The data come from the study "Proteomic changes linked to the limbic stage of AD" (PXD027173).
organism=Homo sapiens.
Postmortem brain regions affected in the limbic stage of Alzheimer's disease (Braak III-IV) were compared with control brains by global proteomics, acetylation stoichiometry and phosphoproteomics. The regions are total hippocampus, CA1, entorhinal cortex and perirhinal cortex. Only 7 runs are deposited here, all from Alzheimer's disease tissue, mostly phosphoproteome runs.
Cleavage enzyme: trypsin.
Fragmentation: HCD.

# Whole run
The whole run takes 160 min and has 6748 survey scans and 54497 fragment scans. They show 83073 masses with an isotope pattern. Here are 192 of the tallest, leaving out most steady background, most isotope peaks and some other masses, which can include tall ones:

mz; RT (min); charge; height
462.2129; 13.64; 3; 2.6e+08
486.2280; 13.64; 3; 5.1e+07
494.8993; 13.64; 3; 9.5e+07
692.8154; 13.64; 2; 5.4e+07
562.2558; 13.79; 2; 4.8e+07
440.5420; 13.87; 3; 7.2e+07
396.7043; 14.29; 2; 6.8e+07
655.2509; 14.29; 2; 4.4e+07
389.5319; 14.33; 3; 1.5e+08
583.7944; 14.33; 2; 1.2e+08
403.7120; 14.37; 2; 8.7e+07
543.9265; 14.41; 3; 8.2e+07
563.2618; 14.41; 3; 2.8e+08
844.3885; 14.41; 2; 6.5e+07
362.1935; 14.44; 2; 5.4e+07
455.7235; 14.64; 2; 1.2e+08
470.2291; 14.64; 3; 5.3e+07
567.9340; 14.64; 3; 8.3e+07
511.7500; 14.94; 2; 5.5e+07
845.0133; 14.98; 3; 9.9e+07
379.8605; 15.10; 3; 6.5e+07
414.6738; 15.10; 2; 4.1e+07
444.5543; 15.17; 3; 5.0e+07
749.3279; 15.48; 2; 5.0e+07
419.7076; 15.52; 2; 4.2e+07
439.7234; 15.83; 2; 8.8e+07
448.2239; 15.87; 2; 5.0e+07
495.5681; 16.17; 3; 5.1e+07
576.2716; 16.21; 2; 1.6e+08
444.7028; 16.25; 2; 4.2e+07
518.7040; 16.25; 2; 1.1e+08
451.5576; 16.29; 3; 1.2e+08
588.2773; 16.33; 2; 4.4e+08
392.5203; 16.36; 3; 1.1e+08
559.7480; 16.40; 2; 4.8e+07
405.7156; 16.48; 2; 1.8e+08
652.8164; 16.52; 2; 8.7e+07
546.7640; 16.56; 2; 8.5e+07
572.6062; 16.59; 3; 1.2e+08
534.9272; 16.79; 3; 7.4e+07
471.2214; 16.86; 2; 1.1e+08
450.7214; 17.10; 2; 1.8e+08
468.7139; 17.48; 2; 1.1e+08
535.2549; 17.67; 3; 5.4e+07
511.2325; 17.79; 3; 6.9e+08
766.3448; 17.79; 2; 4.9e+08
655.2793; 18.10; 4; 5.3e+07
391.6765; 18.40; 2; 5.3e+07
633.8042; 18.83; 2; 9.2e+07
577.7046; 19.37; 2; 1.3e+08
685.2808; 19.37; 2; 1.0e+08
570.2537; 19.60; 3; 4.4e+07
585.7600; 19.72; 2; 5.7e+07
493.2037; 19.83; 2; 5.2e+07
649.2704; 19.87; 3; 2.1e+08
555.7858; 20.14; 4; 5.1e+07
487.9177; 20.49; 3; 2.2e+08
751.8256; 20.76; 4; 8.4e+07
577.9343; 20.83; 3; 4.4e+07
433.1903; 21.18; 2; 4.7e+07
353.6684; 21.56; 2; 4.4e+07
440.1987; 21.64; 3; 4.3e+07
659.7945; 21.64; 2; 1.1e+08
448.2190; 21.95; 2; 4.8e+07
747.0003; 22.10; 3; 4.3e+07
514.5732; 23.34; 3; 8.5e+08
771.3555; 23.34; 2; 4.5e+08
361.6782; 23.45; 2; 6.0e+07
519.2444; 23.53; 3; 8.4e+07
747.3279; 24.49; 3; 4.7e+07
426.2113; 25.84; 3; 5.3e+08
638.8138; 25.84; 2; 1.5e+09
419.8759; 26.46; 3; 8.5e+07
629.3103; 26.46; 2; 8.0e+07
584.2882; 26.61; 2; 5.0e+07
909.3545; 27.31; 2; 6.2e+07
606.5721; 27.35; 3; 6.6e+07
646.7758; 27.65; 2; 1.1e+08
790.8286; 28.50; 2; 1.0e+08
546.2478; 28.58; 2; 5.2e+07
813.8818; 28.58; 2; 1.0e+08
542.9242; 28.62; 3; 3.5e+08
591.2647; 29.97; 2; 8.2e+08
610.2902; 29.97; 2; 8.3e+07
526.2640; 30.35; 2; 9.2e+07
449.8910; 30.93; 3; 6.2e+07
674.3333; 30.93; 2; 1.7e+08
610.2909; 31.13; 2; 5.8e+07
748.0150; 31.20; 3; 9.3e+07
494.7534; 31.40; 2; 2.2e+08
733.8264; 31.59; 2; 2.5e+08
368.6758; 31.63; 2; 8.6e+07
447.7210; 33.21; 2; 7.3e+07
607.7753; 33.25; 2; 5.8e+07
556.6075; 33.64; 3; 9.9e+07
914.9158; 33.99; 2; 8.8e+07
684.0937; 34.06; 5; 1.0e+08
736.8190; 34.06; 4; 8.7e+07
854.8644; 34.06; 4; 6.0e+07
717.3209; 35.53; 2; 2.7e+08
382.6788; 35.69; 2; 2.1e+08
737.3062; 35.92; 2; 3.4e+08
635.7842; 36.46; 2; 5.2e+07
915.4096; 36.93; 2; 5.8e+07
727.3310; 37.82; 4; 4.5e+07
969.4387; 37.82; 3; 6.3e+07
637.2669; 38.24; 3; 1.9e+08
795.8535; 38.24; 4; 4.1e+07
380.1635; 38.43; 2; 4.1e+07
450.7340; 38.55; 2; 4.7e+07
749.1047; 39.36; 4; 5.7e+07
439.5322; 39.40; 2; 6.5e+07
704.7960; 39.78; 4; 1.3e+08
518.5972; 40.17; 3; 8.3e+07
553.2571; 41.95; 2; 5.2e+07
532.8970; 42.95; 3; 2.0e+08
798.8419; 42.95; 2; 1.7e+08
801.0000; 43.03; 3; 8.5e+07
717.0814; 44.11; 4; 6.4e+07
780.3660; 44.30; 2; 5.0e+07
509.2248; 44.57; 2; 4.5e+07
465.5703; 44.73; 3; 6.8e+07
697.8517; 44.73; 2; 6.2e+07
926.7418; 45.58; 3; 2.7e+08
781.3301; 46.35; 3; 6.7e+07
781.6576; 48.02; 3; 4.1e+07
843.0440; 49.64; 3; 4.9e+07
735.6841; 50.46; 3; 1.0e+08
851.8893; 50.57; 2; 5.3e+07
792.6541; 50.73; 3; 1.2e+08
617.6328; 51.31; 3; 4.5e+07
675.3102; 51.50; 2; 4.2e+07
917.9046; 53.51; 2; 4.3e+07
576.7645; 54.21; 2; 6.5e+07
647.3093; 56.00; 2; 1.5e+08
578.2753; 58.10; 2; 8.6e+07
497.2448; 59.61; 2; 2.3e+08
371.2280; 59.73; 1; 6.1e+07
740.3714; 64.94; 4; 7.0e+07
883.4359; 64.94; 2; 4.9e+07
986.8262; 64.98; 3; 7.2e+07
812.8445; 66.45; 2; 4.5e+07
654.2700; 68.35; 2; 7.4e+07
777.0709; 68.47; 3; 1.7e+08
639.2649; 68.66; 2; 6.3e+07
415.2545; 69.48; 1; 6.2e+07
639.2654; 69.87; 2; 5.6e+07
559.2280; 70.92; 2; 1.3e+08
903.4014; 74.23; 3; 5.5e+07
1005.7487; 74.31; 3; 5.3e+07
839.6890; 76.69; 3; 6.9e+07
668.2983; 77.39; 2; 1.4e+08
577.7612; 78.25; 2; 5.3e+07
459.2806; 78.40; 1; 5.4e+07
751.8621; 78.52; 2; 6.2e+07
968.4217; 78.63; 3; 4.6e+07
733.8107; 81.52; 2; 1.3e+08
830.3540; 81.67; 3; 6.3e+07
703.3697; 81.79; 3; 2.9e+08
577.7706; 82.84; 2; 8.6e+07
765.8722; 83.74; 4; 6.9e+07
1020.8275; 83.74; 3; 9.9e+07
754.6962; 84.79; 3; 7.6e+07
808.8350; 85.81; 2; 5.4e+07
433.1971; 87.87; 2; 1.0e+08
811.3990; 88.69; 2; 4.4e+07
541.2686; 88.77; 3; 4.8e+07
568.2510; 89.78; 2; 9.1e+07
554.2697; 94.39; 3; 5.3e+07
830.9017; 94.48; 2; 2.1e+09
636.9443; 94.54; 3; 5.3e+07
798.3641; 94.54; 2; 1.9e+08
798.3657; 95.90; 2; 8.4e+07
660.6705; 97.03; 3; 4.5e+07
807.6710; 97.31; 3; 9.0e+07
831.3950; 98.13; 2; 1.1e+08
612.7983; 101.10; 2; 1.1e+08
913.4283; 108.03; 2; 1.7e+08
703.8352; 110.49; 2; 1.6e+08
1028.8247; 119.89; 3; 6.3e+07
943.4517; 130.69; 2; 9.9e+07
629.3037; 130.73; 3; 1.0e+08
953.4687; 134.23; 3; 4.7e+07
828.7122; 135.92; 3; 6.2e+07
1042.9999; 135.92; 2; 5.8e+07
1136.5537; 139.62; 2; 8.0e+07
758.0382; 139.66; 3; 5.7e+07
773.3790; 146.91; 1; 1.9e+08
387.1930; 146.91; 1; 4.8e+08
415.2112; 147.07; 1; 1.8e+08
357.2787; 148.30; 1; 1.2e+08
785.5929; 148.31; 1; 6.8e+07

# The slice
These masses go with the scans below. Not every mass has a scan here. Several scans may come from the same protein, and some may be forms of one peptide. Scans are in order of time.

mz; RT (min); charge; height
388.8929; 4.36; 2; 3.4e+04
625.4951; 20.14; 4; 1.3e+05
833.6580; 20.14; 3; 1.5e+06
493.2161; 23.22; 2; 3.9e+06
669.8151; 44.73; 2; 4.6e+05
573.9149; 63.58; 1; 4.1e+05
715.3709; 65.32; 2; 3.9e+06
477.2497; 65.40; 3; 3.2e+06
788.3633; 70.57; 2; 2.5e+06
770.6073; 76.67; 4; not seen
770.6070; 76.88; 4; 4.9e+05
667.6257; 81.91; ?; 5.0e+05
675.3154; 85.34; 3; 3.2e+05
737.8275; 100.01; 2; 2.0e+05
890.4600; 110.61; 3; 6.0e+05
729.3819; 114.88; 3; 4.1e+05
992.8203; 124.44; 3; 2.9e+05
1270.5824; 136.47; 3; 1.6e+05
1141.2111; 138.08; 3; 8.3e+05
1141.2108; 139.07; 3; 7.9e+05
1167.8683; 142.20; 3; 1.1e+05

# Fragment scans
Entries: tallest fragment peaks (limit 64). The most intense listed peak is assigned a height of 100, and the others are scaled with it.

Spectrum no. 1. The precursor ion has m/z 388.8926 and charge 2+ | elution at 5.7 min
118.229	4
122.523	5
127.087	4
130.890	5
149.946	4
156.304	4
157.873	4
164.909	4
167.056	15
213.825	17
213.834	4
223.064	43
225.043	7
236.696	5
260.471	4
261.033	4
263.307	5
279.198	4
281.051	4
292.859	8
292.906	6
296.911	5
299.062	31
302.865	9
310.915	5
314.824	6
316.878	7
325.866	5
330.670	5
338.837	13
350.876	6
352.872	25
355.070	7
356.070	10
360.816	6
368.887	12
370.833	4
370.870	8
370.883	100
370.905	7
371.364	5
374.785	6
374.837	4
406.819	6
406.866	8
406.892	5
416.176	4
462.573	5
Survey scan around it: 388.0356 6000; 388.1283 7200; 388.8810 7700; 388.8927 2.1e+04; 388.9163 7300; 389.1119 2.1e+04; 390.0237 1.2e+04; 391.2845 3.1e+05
Shortlist: unassigned

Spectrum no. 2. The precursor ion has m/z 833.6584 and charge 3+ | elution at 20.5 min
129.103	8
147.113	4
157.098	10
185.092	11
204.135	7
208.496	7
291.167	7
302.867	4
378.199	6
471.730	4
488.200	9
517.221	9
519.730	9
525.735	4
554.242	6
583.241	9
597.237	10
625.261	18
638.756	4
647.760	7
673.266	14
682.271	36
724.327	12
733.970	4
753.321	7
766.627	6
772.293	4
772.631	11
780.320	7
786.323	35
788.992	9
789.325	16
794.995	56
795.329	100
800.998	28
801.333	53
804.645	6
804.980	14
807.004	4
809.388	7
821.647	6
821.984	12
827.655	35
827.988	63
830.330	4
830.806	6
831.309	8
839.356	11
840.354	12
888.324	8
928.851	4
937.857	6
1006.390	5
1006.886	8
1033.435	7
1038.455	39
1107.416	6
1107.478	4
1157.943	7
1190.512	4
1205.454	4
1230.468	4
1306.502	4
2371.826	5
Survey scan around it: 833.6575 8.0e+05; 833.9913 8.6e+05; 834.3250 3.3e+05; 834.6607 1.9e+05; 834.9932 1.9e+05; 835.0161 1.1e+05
Shortlist:
1. SPTSDHVN[+0.9840]GHC[+57.0215]TS[+79.9663]PTSQSC[+57.0215]SSGK [fairly confident, 90%]
Assigned peaks:
129.103	y1-H2O
147.113	y1
157.098	a2
185.092	b2
204.135	y2
291.167	y3
378.199	y4
488.200	b5
517.221	b10^2
519.730	y10^2
554.242	y11-H3PO4^2
597.237	b11^2
625.261	b6
638.756	b12-H2O^2
647.760	b12^2
682.271	b13-H3PO4^2
724.327	b7
753.321	y7
772.293	y21^3
800.998	parent-H3PO4^3
801.333	parent-H3PO4^3 13C
804.645	y22^3
804.980	y22^3 13C
827.655	parent-H2O^3
827.988	parent-NH3^3
830.806	y15^2
831.309	y15^2 13C
839.356	b8
840.354	y8
888.324	y16^2
928.851	b17-H2O^2
937.857	b17^2
1006.390	y18^2
1006.886	y18^2 13C
1033.435	b10
1038.455	y10
1107.416	y20^2
1107.478	y11-H3PO4
1157.943	y21^2
1205.454	y11
1306.502	y12

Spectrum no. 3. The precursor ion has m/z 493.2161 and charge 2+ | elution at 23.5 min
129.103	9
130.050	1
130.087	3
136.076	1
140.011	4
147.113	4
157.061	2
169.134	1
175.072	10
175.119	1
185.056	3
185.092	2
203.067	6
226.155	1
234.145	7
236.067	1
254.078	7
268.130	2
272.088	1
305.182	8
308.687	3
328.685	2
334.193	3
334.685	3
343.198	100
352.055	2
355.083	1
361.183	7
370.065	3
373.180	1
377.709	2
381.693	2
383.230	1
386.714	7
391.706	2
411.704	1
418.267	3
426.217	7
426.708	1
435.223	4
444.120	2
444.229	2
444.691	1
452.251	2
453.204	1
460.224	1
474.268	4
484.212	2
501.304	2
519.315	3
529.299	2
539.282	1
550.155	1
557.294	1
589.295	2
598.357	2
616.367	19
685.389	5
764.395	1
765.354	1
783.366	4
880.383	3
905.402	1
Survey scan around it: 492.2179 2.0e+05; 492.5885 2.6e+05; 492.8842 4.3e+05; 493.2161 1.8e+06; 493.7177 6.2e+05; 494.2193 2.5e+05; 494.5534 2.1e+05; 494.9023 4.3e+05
Shortlist:
1. DSS[+79.9663]PTLASK [confident, 99%]
Assigned peaks:
129.103	y1-H2O
130.087	y1-NH3
147.113	y1
175.072	a2
185.056	b2-H2O
203.067	b2
234.145	y2
272.088	b3-H3PO4
305.182	y3
308.687	y6^2
343.198	y7-H3PO4^2
352.055	b3-H2O
370.065	b3
383.230	internal-PTLA
386.714	y8-H3PO4^2
418.267	y4
444.229	parent-H3PO4^2
484.212	parent-H2O^2
501.304	y5-H2O
519.315	y5
550.155	b5-H2O
598.357	y6-H2O
616.367	y6
685.389	y7-H3PO4
765.354	y7-H2O
783.366	y7

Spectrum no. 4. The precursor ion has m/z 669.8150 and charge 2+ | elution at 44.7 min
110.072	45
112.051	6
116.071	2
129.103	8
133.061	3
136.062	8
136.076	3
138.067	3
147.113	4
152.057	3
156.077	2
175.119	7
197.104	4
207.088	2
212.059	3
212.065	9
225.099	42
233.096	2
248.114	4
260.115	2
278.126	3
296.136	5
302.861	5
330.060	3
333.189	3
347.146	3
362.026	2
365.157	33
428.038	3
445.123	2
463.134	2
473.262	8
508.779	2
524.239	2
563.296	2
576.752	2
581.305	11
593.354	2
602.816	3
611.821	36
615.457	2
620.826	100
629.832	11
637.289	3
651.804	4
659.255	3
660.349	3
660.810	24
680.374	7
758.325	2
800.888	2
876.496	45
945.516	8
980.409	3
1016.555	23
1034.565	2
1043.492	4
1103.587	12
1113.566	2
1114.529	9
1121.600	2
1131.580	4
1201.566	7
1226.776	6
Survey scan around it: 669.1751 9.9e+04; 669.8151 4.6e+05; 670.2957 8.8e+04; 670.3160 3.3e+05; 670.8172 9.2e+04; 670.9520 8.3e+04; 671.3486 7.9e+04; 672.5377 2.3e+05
Shortlist:
1. HSAS[+79.9663]PVVFTSAR [confident, 99%]
Assigned peaks:
110.072	immonium H
175.119	y1
197.104	a2
207.088	b2-H2O
225.099	b2
278.126	b3-H2O
296.136	b3
333.189	y3
365.157	b4-H3PO4
445.123	b4-H2O
463.134	b4
473.262	y9-H3PO4^2
508.779	y10-H3PO4^2
563.296	y5-H2O
581.305	y5
620.826	parent-H3PO4^2
659.255	b6
660.349	b7-H3PO4
660.810	parent-H2O^2
680.374	y6
758.325	b7
876.496	y8
945.516	y9-H3PO4
1016.555	y10-H3PO4
1043.492	y9
1103.587	y11-H3PO4
1114.529	y10
1201.566	y11

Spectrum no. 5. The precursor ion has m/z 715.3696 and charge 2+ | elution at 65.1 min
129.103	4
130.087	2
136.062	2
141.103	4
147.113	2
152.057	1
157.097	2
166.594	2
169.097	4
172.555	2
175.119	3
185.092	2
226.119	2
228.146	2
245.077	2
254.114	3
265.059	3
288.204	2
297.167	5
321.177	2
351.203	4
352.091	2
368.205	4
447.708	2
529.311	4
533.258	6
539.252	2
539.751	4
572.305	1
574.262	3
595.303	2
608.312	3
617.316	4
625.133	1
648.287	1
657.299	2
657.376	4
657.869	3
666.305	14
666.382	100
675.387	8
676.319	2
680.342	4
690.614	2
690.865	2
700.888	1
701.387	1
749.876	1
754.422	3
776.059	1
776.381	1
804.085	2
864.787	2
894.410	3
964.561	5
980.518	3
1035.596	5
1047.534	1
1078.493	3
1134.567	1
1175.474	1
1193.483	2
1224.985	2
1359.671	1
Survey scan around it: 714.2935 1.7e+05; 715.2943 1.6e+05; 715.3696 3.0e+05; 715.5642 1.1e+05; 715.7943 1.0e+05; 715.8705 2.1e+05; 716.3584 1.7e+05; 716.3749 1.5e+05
Shortlist:
1. RAS[+79.9663]APLPGLSAPGR [fairly confident, 90%]
Assigned peaks:
141.103	internal-AP-CO
169.097	internal-AP
175.119	y1
226.119	internal-APG
228.146	b2
297.167	b3-H3PO4
368.205	b4-H3PO4
666.382	parent-H3PO4^2
676.319	b6
754.422	y8
964.561	y10
1035.596	y11

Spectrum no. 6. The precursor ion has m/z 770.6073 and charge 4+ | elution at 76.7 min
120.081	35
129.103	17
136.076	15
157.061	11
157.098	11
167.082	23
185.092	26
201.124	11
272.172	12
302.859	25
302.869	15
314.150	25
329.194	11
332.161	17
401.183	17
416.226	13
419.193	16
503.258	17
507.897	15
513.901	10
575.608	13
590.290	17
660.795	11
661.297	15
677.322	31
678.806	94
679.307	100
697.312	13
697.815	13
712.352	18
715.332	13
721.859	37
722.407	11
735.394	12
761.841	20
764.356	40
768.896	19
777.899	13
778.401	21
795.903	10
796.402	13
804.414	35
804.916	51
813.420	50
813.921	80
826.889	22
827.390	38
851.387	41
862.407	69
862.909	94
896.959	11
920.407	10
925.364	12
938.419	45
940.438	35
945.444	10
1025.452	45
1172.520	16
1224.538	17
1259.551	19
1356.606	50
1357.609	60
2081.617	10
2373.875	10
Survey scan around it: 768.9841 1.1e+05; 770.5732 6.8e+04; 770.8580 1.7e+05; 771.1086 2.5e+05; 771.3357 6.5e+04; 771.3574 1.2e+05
Shortlist:
1. SS[+79.9663]PKEELHPAAPSQLAPSFSSSSSSSSGPR [leaning, 70%]
2. S[+79.9663]SPKEELHPAAPSQLAPSFSSSSSSSSGPR [doubtful, 25%]
Assigned peaks for the first candidate:
120.081	immonium F
157.061	b2-H3PO4
157.098	internal-PS-CO
167.082	internal-PS-H2O
185.092	internal-PS
272.172	y2
314.150	internal-PSF-H2O
329.194	y3
332.161	internal-PSF
416.226	y4
419.193	internal-PSFS
503.258	y5
513.901	b14^3
590.290	y6
677.322	y7
678.806	y14^2
679.307	y14^2 13C
697.312	b13-H2O^2
697.815	b13-H2O^2 13C
761.841	b14-NH3^2
764.356	y8
777.899	b15-H3PO4^2
778.401	b15-H3PO4^2 13C
813.420	b16-H3PO4^2
813.921	b16-H3PO4^2 13C
826.889	b15^2
827.390	b15^2 13C
851.387	y9
862.407	b16^2
862.909	b16^2 13C
920.407	y10-H2O
938.419	y10
945.444	b18-H2O^2
1025.452	y11
1172.520	y12
1259.551	y13
1356.606	y14
1357.609	y14 13C

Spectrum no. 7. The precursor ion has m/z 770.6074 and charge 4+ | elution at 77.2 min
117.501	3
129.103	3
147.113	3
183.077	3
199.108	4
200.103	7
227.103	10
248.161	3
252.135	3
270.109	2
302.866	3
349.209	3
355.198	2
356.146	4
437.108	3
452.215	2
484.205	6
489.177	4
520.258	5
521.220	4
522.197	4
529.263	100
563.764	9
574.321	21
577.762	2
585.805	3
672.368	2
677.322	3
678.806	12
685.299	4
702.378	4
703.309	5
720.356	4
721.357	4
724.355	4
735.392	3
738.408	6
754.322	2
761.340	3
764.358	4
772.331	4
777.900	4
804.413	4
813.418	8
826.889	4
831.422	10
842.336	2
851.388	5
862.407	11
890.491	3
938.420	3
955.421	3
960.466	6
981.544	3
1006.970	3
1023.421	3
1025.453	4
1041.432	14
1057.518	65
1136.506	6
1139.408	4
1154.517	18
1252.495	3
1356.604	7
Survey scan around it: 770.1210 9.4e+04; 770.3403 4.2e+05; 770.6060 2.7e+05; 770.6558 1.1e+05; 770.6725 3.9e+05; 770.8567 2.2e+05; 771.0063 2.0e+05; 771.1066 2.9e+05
Shortlist:
1. S[+79.9663]SPKEELHPAAPSQLAPSFSSSSSSSSGPR [doubtful, 35%]
2. SSPKEELHPAAPS[+79.9663]QLAPSFSSSSSSSSGPR [doubtful, 30%]
3. SS[+79.9663]PKEELHPAAPSQLAPSFSSSSSSSSGPR [doubtful, 25%]
Assigned peaks for the first candidate:
200.103	y4-NH3^2
252.135	y5^2
355.198	internal-PKE
577.762	y12-H2O^2
677.322	y7
678.806	y14^2
721.357	b14-H3PO4^2
761.340	b14-H2O^2
764.358	y8
777.900	b15-H3PO4^2
813.418	b16-H3PO4^2
826.889	b15^2
851.388	y9
862.407	b16^2
938.420	y10
1025.453	y11
1154.517	y12-H2O
1356.604	y14

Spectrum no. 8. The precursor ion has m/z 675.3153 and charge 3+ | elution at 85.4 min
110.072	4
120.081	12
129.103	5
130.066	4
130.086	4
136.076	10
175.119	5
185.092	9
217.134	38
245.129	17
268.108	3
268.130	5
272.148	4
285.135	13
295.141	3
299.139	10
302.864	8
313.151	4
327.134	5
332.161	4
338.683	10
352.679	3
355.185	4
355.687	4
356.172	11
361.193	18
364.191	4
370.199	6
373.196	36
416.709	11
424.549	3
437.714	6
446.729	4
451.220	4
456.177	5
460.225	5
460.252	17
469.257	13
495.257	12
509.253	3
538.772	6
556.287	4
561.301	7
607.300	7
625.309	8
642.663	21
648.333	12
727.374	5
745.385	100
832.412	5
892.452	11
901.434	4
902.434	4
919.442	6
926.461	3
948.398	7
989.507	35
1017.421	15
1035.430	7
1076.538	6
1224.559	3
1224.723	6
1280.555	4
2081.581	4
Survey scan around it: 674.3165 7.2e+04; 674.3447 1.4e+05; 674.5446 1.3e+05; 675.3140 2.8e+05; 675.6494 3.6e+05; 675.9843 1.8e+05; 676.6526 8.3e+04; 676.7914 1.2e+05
Shortlist:
1. FHALSS[+79.9663]PQSPFPSTPTSR [confident, 98%]
Assigned peaks:
110.072	immonium H
120.081	immonium F
175.119	y1
185.092	internal-SP
217.134	internal-PF-CO
245.129	internal-PF
272.148	y5-H2O^2
285.135	b2
295.141	internal-PQS-H2O
313.151	internal-PQS
332.161	internal-SPF
356.172	b3
364.191	y7-H2O^2
373.196	y7^2
446.729	y8^2
460.252	y4
469.257	b4
495.257	y9^2
538.772	y10^2
556.287	b5
561.301	y5
625.309	b6-H3PO4
648.333	y6
727.374	y7-H2O
745.385	y7
892.452	y8
948.398	b8
989.507	y9
1017.421	b9-H2O
1035.430	b9
1076.538	y10

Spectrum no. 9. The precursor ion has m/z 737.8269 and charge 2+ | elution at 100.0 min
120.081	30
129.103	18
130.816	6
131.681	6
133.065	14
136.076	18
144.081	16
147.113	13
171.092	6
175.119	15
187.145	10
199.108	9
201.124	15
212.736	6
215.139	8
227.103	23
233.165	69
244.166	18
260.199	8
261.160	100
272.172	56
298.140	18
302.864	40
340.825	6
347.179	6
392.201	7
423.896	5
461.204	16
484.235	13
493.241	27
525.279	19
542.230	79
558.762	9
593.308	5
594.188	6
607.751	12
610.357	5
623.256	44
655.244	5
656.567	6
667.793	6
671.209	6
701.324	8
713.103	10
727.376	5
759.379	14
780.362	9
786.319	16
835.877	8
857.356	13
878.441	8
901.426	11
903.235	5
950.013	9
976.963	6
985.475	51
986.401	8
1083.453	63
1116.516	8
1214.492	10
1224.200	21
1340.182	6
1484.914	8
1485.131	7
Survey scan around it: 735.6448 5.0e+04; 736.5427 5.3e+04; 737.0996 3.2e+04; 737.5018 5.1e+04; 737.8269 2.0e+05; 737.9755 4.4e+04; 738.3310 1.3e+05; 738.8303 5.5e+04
Shortlist:
1. FLMPEAYPSS[+79.9663]PR [fairly confident, 90%]
2. FLMPEAYPS[+79.9663]SPR [doubtful, 5%]
Assigned peaks for the first candidate:
120.081	immonium F
136.076	immonium Y
175.119	y1
199.108	internal-PE-CO
227.103	internal-PE
233.165	a2
261.160	b2
272.172	y2
298.140	internal-PEA
392.201	b3
461.204	internal-PEAY
493.241	y9-H3PO4^2
525.279	y5-H3PO4
542.230	y9^2
558.762	y10-H3PO4^2
607.751	y10^2
623.256	y5
759.379	y7-H3PO4
786.319	y6
857.356	y7
985.475	y9-H3PO4
986.401	y8
1083.453	y9
1116.516	y10-H3PO4
1214.492	y10

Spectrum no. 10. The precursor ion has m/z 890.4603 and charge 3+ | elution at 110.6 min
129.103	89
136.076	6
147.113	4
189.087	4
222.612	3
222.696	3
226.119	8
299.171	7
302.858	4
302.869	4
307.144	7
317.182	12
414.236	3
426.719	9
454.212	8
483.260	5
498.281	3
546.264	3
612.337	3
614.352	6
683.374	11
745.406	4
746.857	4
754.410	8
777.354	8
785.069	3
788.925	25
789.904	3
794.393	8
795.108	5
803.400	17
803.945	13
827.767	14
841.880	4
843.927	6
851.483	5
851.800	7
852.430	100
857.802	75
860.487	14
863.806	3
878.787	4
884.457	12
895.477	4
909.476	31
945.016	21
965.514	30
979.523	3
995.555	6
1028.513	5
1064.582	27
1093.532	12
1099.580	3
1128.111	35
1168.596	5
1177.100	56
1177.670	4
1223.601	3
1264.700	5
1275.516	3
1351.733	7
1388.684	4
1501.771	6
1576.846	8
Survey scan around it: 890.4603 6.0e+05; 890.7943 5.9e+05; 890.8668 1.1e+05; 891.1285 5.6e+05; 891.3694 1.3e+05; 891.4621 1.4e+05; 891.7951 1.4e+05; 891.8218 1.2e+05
Shortlist:
1. STKPSLS[+79.9663]PSKPQSSLVIPTSLFC[+57.0215]K [confident, 99%]
Assigned peaks:
129.103	y1-H2O
147.113	y1
189.087	b2
226.119	internal-PQ
299.171	b3-H2O
307.144	y2
317.182	b3
414.236	b4
426.719	y7^2
454.212	y3
483.260	y8^2
498.281	b10-H3PO4^2
612.337	internal-PQSSLV
614.352	b6
683.374	b7-H3PO4
746.857	b14^2
754.410	b15-H3PO4^2
785.069	y21^3
788.925	y14^2
794.393	b15-H2O^2
803.400	b15^2
803.945	b16-H3PO4^2
827.767	y22^3
843.927	b16-H2O^2
852.430	y7
857.802	parent-H3PO4^3
860.487	b17-H3PO4^2
884.457	parent-H2O^3
909.476	b17^2
945.016	y17^2
965.514	y8
979.523	y18-H3PO4^2
995.555	b10-H3PO4
1028.513	y18^2
1064.582	y9
1093.532	b10
1099.580	b21-H2O^2
1128.111	y21-H3PO4^2
1168.596	y21-NH3^2
1177.100	y21^2
1177.670	y10
1264.700	y11
1351.733	y12
1576.846	y14

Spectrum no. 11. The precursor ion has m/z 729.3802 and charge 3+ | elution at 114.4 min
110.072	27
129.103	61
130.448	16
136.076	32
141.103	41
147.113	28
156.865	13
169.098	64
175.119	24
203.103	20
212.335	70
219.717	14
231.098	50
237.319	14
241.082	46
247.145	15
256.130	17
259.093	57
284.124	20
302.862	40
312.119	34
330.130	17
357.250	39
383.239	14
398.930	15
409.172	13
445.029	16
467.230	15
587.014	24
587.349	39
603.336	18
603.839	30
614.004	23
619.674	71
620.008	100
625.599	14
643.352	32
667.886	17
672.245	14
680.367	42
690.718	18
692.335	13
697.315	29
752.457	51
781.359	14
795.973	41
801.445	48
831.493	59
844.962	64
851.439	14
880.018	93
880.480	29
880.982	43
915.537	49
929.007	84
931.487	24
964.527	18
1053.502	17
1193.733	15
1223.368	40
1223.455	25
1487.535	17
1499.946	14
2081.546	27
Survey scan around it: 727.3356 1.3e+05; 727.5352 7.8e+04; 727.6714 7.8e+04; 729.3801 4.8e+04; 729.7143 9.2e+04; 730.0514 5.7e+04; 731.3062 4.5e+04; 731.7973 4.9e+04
Shortlist:
1. EEAPASPLRPLYPQIS[+79.9663]PLK [fairly confident, 90%]
Assigned peaks:
129.103	y1-H2O
136.076	immonium Y
141.103	internal-AP-CO
147.113	y1
169.098	internal-AP
231.098	a2
241.082	b2-H2O
256.130	internal-PAS
259.093	b2
312.119	b3-H2O
330.130	b3
357.250	y3
409.172	b4-H2O
619.674	y16^3
620.008	y16^3 13C
643.352	y17^3
752.457	y13-H3PO4^2
795.973	y14-H3PO4^2
801.445	y13^2
831.493	y15-H3PO4^2
844.962	y14^2
880.018	y16-H3PO4^2
880.480	y15^2
880.982	y15^2 13C
915.537	y17-H3PO4^2
929.007	y16^2
964.527	y17^2

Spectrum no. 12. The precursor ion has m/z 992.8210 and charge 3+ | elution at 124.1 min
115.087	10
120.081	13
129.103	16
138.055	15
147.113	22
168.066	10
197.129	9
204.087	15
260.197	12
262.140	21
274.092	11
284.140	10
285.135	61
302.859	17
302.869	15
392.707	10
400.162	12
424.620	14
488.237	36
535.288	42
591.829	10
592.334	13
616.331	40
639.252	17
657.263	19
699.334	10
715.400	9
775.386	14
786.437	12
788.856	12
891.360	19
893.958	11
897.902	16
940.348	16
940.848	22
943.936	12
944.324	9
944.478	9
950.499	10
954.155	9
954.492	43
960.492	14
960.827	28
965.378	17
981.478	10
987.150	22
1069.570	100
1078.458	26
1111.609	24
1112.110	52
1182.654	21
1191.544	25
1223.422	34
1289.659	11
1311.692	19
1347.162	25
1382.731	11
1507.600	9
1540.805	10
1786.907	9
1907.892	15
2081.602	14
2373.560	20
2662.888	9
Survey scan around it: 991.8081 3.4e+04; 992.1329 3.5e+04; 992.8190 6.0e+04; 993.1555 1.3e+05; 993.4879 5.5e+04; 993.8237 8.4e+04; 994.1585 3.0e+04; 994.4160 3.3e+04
Shortlist:
1. FHDTSS[+79.9663]PLLISGTSAAELPWAVKPEDK [leaning, 70%]
2. FHDTS[+79.9663]SPLLISGTSAAELPWAVKPEDK [doubtful, 20%]
3. FHDT[+79.9663]SSPLLISGTSAAELPWAVKPEDK [doubtful, 10%]
Assigned peaks for the first candidate:
120.081	immonium F
129.103	y1-H2O
147.113	y1
262.140	y2
284.140	internal-PW
285.135	b2
400.162	b3
488.237	y4
535.288	y9^2
591.829	y10^2
592.334	y10^2 13C
616.331	y5
657.263	b6-H3PO4
715.400	y6
786.437	y7
788.856	b15-H2O^2
897.902	b17^2
965.378	b8
987.150	parent-NH3^3
1069.570	y9
1078.458	b9
1111.609	y21^2
1112.110	y21^2 13C
1182.654	y10
1191.544	b10
1311.692	y11
1382.731	y12
1540.805	y14
1907.892	b18

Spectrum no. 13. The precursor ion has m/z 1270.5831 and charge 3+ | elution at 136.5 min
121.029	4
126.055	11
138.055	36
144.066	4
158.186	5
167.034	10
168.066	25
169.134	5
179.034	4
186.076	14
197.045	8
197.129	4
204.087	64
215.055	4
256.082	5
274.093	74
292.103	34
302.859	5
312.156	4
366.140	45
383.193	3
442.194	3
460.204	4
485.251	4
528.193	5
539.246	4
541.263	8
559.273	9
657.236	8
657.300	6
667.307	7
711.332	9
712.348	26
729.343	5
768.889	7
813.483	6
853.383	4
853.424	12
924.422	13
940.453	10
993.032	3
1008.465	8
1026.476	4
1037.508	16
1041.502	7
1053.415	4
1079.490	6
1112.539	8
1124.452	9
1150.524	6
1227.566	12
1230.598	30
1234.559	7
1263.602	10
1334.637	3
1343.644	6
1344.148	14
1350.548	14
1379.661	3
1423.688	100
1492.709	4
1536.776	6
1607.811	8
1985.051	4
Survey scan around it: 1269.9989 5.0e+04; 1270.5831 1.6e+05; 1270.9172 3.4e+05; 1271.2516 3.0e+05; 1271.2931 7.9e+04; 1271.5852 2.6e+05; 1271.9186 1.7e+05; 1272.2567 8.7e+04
Shortlist:
1. EASTAVST[+79.9663]PEAPEPPSQEQWAIPVDATSPVGDFYR [tentative, 45%]
2. EASTAVS[+79.9663]TPEAPEPPSQEQWAIPVDATSPVGDFYR [tentative, 45%]
Assigned peaks for the first candidate:
312.156	internal-PVD
383.193	internal-PVDA
442.194	b5-H2O
460.204	b5
485.251	y3
539.246	internal-PPSQE
541.263	b6-H2O
559.273	b6
657.300	y5
667.307	internal-PPSQEQ
712.348	y13^2
729.343	b8-H3PO4
768.889	y14^2
853.424	y7
940.453	y8
1026.476	b11-H3PO4
1041.502	y9
1053.415	b10
1112.539	y10
1124.452	b11
1227.566	y11
1230.598	y22^2
1334.637	y24-H2O^2
1343.644	y24^2
1344.148	y24^2 13C
1350.548	b13
1423.688	y13
1536.776	y14
1607.811	y15

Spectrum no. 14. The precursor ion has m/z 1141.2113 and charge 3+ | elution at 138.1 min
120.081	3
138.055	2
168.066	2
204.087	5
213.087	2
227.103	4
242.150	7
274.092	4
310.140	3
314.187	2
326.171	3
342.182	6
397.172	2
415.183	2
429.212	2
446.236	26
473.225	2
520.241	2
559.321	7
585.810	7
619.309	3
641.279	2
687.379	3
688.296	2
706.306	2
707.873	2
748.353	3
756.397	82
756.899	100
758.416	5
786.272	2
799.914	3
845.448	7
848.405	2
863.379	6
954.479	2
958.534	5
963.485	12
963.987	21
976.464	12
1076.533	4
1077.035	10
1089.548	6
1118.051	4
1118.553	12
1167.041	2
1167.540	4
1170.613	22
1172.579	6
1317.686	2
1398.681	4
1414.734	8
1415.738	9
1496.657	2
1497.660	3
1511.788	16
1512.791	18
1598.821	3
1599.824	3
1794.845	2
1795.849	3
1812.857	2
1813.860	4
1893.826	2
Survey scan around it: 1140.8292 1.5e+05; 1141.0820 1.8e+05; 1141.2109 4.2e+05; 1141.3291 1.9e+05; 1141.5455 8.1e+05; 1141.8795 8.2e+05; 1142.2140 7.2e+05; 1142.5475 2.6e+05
Shortlist:
1. LQYDVEDIIT[+79.9663]PEPETSPPFPDLSAQLPSSR [confident, 99%]
Assigned peaks:
120.081	immonium F
213.087	internal-PD
227.103	internal-PE
242.150	b2
326.171	internal-PDL
342.182	internal-PPF
415.183	internal-PETS
429.212	y4-NH3
446.236	y4
520.241	b4
559.321	y5
585.810	y11^2
619.309	b5
641.279	internal-PEPETS
687.379	y6
707.873	y13^2
748.353	b6
756.397	y14^2
756.899	y14^2 13C
758.416	y7
799.914	y15^2
845.448	y8
863.379	b7
954.479	y18-H2O^2
958.534	y9
963.485	y18^2
963.987	y18^2 13C
976.464	b8
1076.533	y20^2
1089.548	b9
1118.051	y21-H3PO4^2
1167.041	y21^2
1167.540	y21^2 13C
1170.613	y11
1172.579	b10-H3PO4
1317.686	y12
1398.681	b12-H3PO4
1414.734	y13
1415.738	y13 13C
1496.657	b12
1497.660	b12 13C
1511.788	y14
1512.791	y14 13C
1598.821	y15
1599.824	y15 13C
1812.857	b16-H3PO4
1813.860	b16-H3PO4 13C

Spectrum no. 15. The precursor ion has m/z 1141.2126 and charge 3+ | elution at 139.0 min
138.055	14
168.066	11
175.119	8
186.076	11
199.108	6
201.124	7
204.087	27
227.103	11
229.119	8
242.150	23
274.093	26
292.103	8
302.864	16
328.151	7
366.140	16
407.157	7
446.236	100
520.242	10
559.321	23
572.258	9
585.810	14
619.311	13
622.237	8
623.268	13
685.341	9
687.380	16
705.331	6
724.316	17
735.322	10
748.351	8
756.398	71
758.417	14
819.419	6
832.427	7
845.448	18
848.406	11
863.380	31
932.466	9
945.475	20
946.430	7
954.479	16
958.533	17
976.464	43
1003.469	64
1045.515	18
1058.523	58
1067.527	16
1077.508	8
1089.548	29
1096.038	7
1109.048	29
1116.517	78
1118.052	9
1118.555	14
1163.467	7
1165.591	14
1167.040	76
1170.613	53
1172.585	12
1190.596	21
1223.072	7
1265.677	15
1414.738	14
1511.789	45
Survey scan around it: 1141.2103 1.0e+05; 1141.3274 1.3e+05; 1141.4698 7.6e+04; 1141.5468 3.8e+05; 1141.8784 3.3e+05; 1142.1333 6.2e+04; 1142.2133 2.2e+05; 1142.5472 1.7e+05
The same precursor as scan 14. A modification may sit on another residue here, which would move the fragments between the two sites. Shared peaks include scan 14's y8, y9, y11, y11^2, y13, y14, y14^2 and y21^2.
Shortlist:
1. LQYDVEDIITPEPETS[+79.9663]PPFPDLSAQLPSSR [fairly confident, 90%]
2. LQYDVEDIITPEPET[+79.9663]SPPFPDLSAQLPSSR [doubtful, 10%]
Assigned peaks for the first candidate:
175.119	y1
199.108	internal-TP
201.124	internal-LS
227.103	internal-PE
229.119	internal-VE
242.150	b2
328.151	internal-TPE
407.157	internal-QYD
446.236	y4
520.242	b4
559.321	y5
585.810	y11^2
619.311	b5
687.380	y6
748.351	b6
756.398	y14^2
758.417	y7
845.448	y8
863.380	b7
946.430	y17-NH3^2
954.479	y18-H3PO4^2
958.533	y9
976.464	b8
1003.469	y18^2
1067.527	y20-H3PO4^2
1089.548	b9
1116.517	y20^2
1118.052	y21-H3PO4^2
1118.555	y21-H3PO4^2 13C
1167.040	y21^2
1170.613	y11
1172.585	b10-H2O
1190.596	b10
1414.738	y13
1511.789	y14

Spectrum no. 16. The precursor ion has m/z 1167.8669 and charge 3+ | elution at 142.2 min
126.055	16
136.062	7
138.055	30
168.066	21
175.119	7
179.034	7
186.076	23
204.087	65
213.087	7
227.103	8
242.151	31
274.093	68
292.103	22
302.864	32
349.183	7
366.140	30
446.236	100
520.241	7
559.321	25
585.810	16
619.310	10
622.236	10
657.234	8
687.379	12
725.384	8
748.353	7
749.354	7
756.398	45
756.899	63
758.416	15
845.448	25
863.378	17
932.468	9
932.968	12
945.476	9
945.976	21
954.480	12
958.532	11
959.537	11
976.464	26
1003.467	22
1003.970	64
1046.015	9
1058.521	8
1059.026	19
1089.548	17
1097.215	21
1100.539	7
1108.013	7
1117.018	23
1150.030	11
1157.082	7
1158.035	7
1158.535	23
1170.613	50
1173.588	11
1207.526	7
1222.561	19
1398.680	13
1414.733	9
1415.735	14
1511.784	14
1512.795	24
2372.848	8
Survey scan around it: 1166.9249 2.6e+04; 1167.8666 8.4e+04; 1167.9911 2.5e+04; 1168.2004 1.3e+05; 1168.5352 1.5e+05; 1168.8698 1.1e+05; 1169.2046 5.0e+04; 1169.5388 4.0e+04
Compared with scan 15, the neutral mass is about 79.96 Da heavier. Shared peaks include that scan's y8, y9, y11, y11^2, y13, y14, y14^2 and y18^2.
Shortlist:
1. LQYDVEDIIT[+79.9663]PEPETS[+79.9663]PPFPDLSAQLPSSR [fairly confident, 85%]
2. LQYDVEDIIT[+79.9663]PEPET[+79.9663]SPPFPDLSAQLPSSR [doubtful, 15%]
Assigned peaks for the first candidate:
175.119	y1
213.087	internal-PD
227.103	internal-PE
242.151	b2
349.183	y3
446.236	y4
520.241	b4
559.321	y5
585.810	y11^2
619.310	b5
687.379	y6
748.353	b6
756.398	y14^2
756.899	y14^2 13C
758.416	y7
845.448	y8
863.378	b7
954.480	y18-H3PO4^2
958.532	y9
959.537	y9 13C
976.464	b8
1003.467	y18^2
1089.548	b9
1158.035	y21-H3PO4^2
1170.613	y11
1398.680	b12-H3PO4
1414.733	y13
1415.735	y13 13C
1511.784	y14
1512.795	y14 13C

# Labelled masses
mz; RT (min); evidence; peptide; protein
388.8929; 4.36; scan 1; unknown; -
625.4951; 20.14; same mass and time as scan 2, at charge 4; SPTSDHVN[+0.9840]GHC[+57.0215]TS[+79.9663]PTSQSC[+57.0215]SSGK; STXBP5L
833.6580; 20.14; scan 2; SPTSDHVN[+0.9840]GHC[+57.0215]TS[+79.9663]PTSQSC[+57.0215]SSGK; STXBP5L
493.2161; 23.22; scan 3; DSS[+79.9663]PTLASK; SIPA1L1
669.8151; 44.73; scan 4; HSAS[+79.9663]PVVFTSAR; SIPA1L1
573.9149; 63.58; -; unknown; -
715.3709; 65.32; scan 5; RAS[+79.9663]APLPGLSAPGR; HSPB6
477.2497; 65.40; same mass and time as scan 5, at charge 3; RAS[+79.9663]APLPGLSAPGR; HSPB6
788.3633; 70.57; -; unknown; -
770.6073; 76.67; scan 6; SS[+79.9663]PKEELHPAAPSQLAPSFSSSSSSSSGPR (site uncertain); SIPA1L1
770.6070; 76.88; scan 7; S[+79.9663]SPKEELHPAAPSQLAPSFSSSSSSSSGPR (site uncertain); SIPA1L1
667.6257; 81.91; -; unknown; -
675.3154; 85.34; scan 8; FHALSS[+79.9663]PQSPFPSTPTSR; SIPA1L1
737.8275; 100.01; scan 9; FLMPEAYPSS[+79.9663]PR (site uncertain); SIPA1L1
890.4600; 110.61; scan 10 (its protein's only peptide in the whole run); STKPSLS[+79.9663]PSKPQSSLVIPTSLFC[+57.0215]K; GUCY1A1 (rests on one peptide)
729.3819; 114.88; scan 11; EEAPASPLRPLYPQIS[+79.9663]PLK; FOXK1
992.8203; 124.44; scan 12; FHDTSS[+79.9663]PLLISGTSAAELPWAVKPEDK (site uncertain); EPS15
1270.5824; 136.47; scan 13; EASTAVST[+79.9663]PEAPEPPSQEQWAIPVDATSPVGDFYR (site uncertain); SKIC2
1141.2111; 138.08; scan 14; LQYDVEDIIT[+79.9663]PEPETSPPFPDLSAQLPSSR; STXBP5L
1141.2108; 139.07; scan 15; LQYDVEDIITPEPETS[+79.9663]PPFPDLSAQLPSSR (site uncertain); STXBP5L
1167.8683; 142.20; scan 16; LQYDVEDIIT[+79.9663]PEPETS[+79.9663]PPFPDLSAQLPSSR (site uncertain); STXBP5L

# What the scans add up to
- Scans 2, 14, 15 and 16: 2 peptides of Syntaxin-binding protein 5-like (STXBP5L, Q9Y2K9). These scans cover residues 559-588 and 746-768 of its 1186 residues.
- Scans 3, 4, 6, 7, 8 and 9: 5 peptides of Signal-induced proliferation-associated 1-like protein 1 (SIPA1L1, O43166). These scans cover residues 153-164, 1430-1471, 1560-1577 and 1732-1740 of its 1804 residues.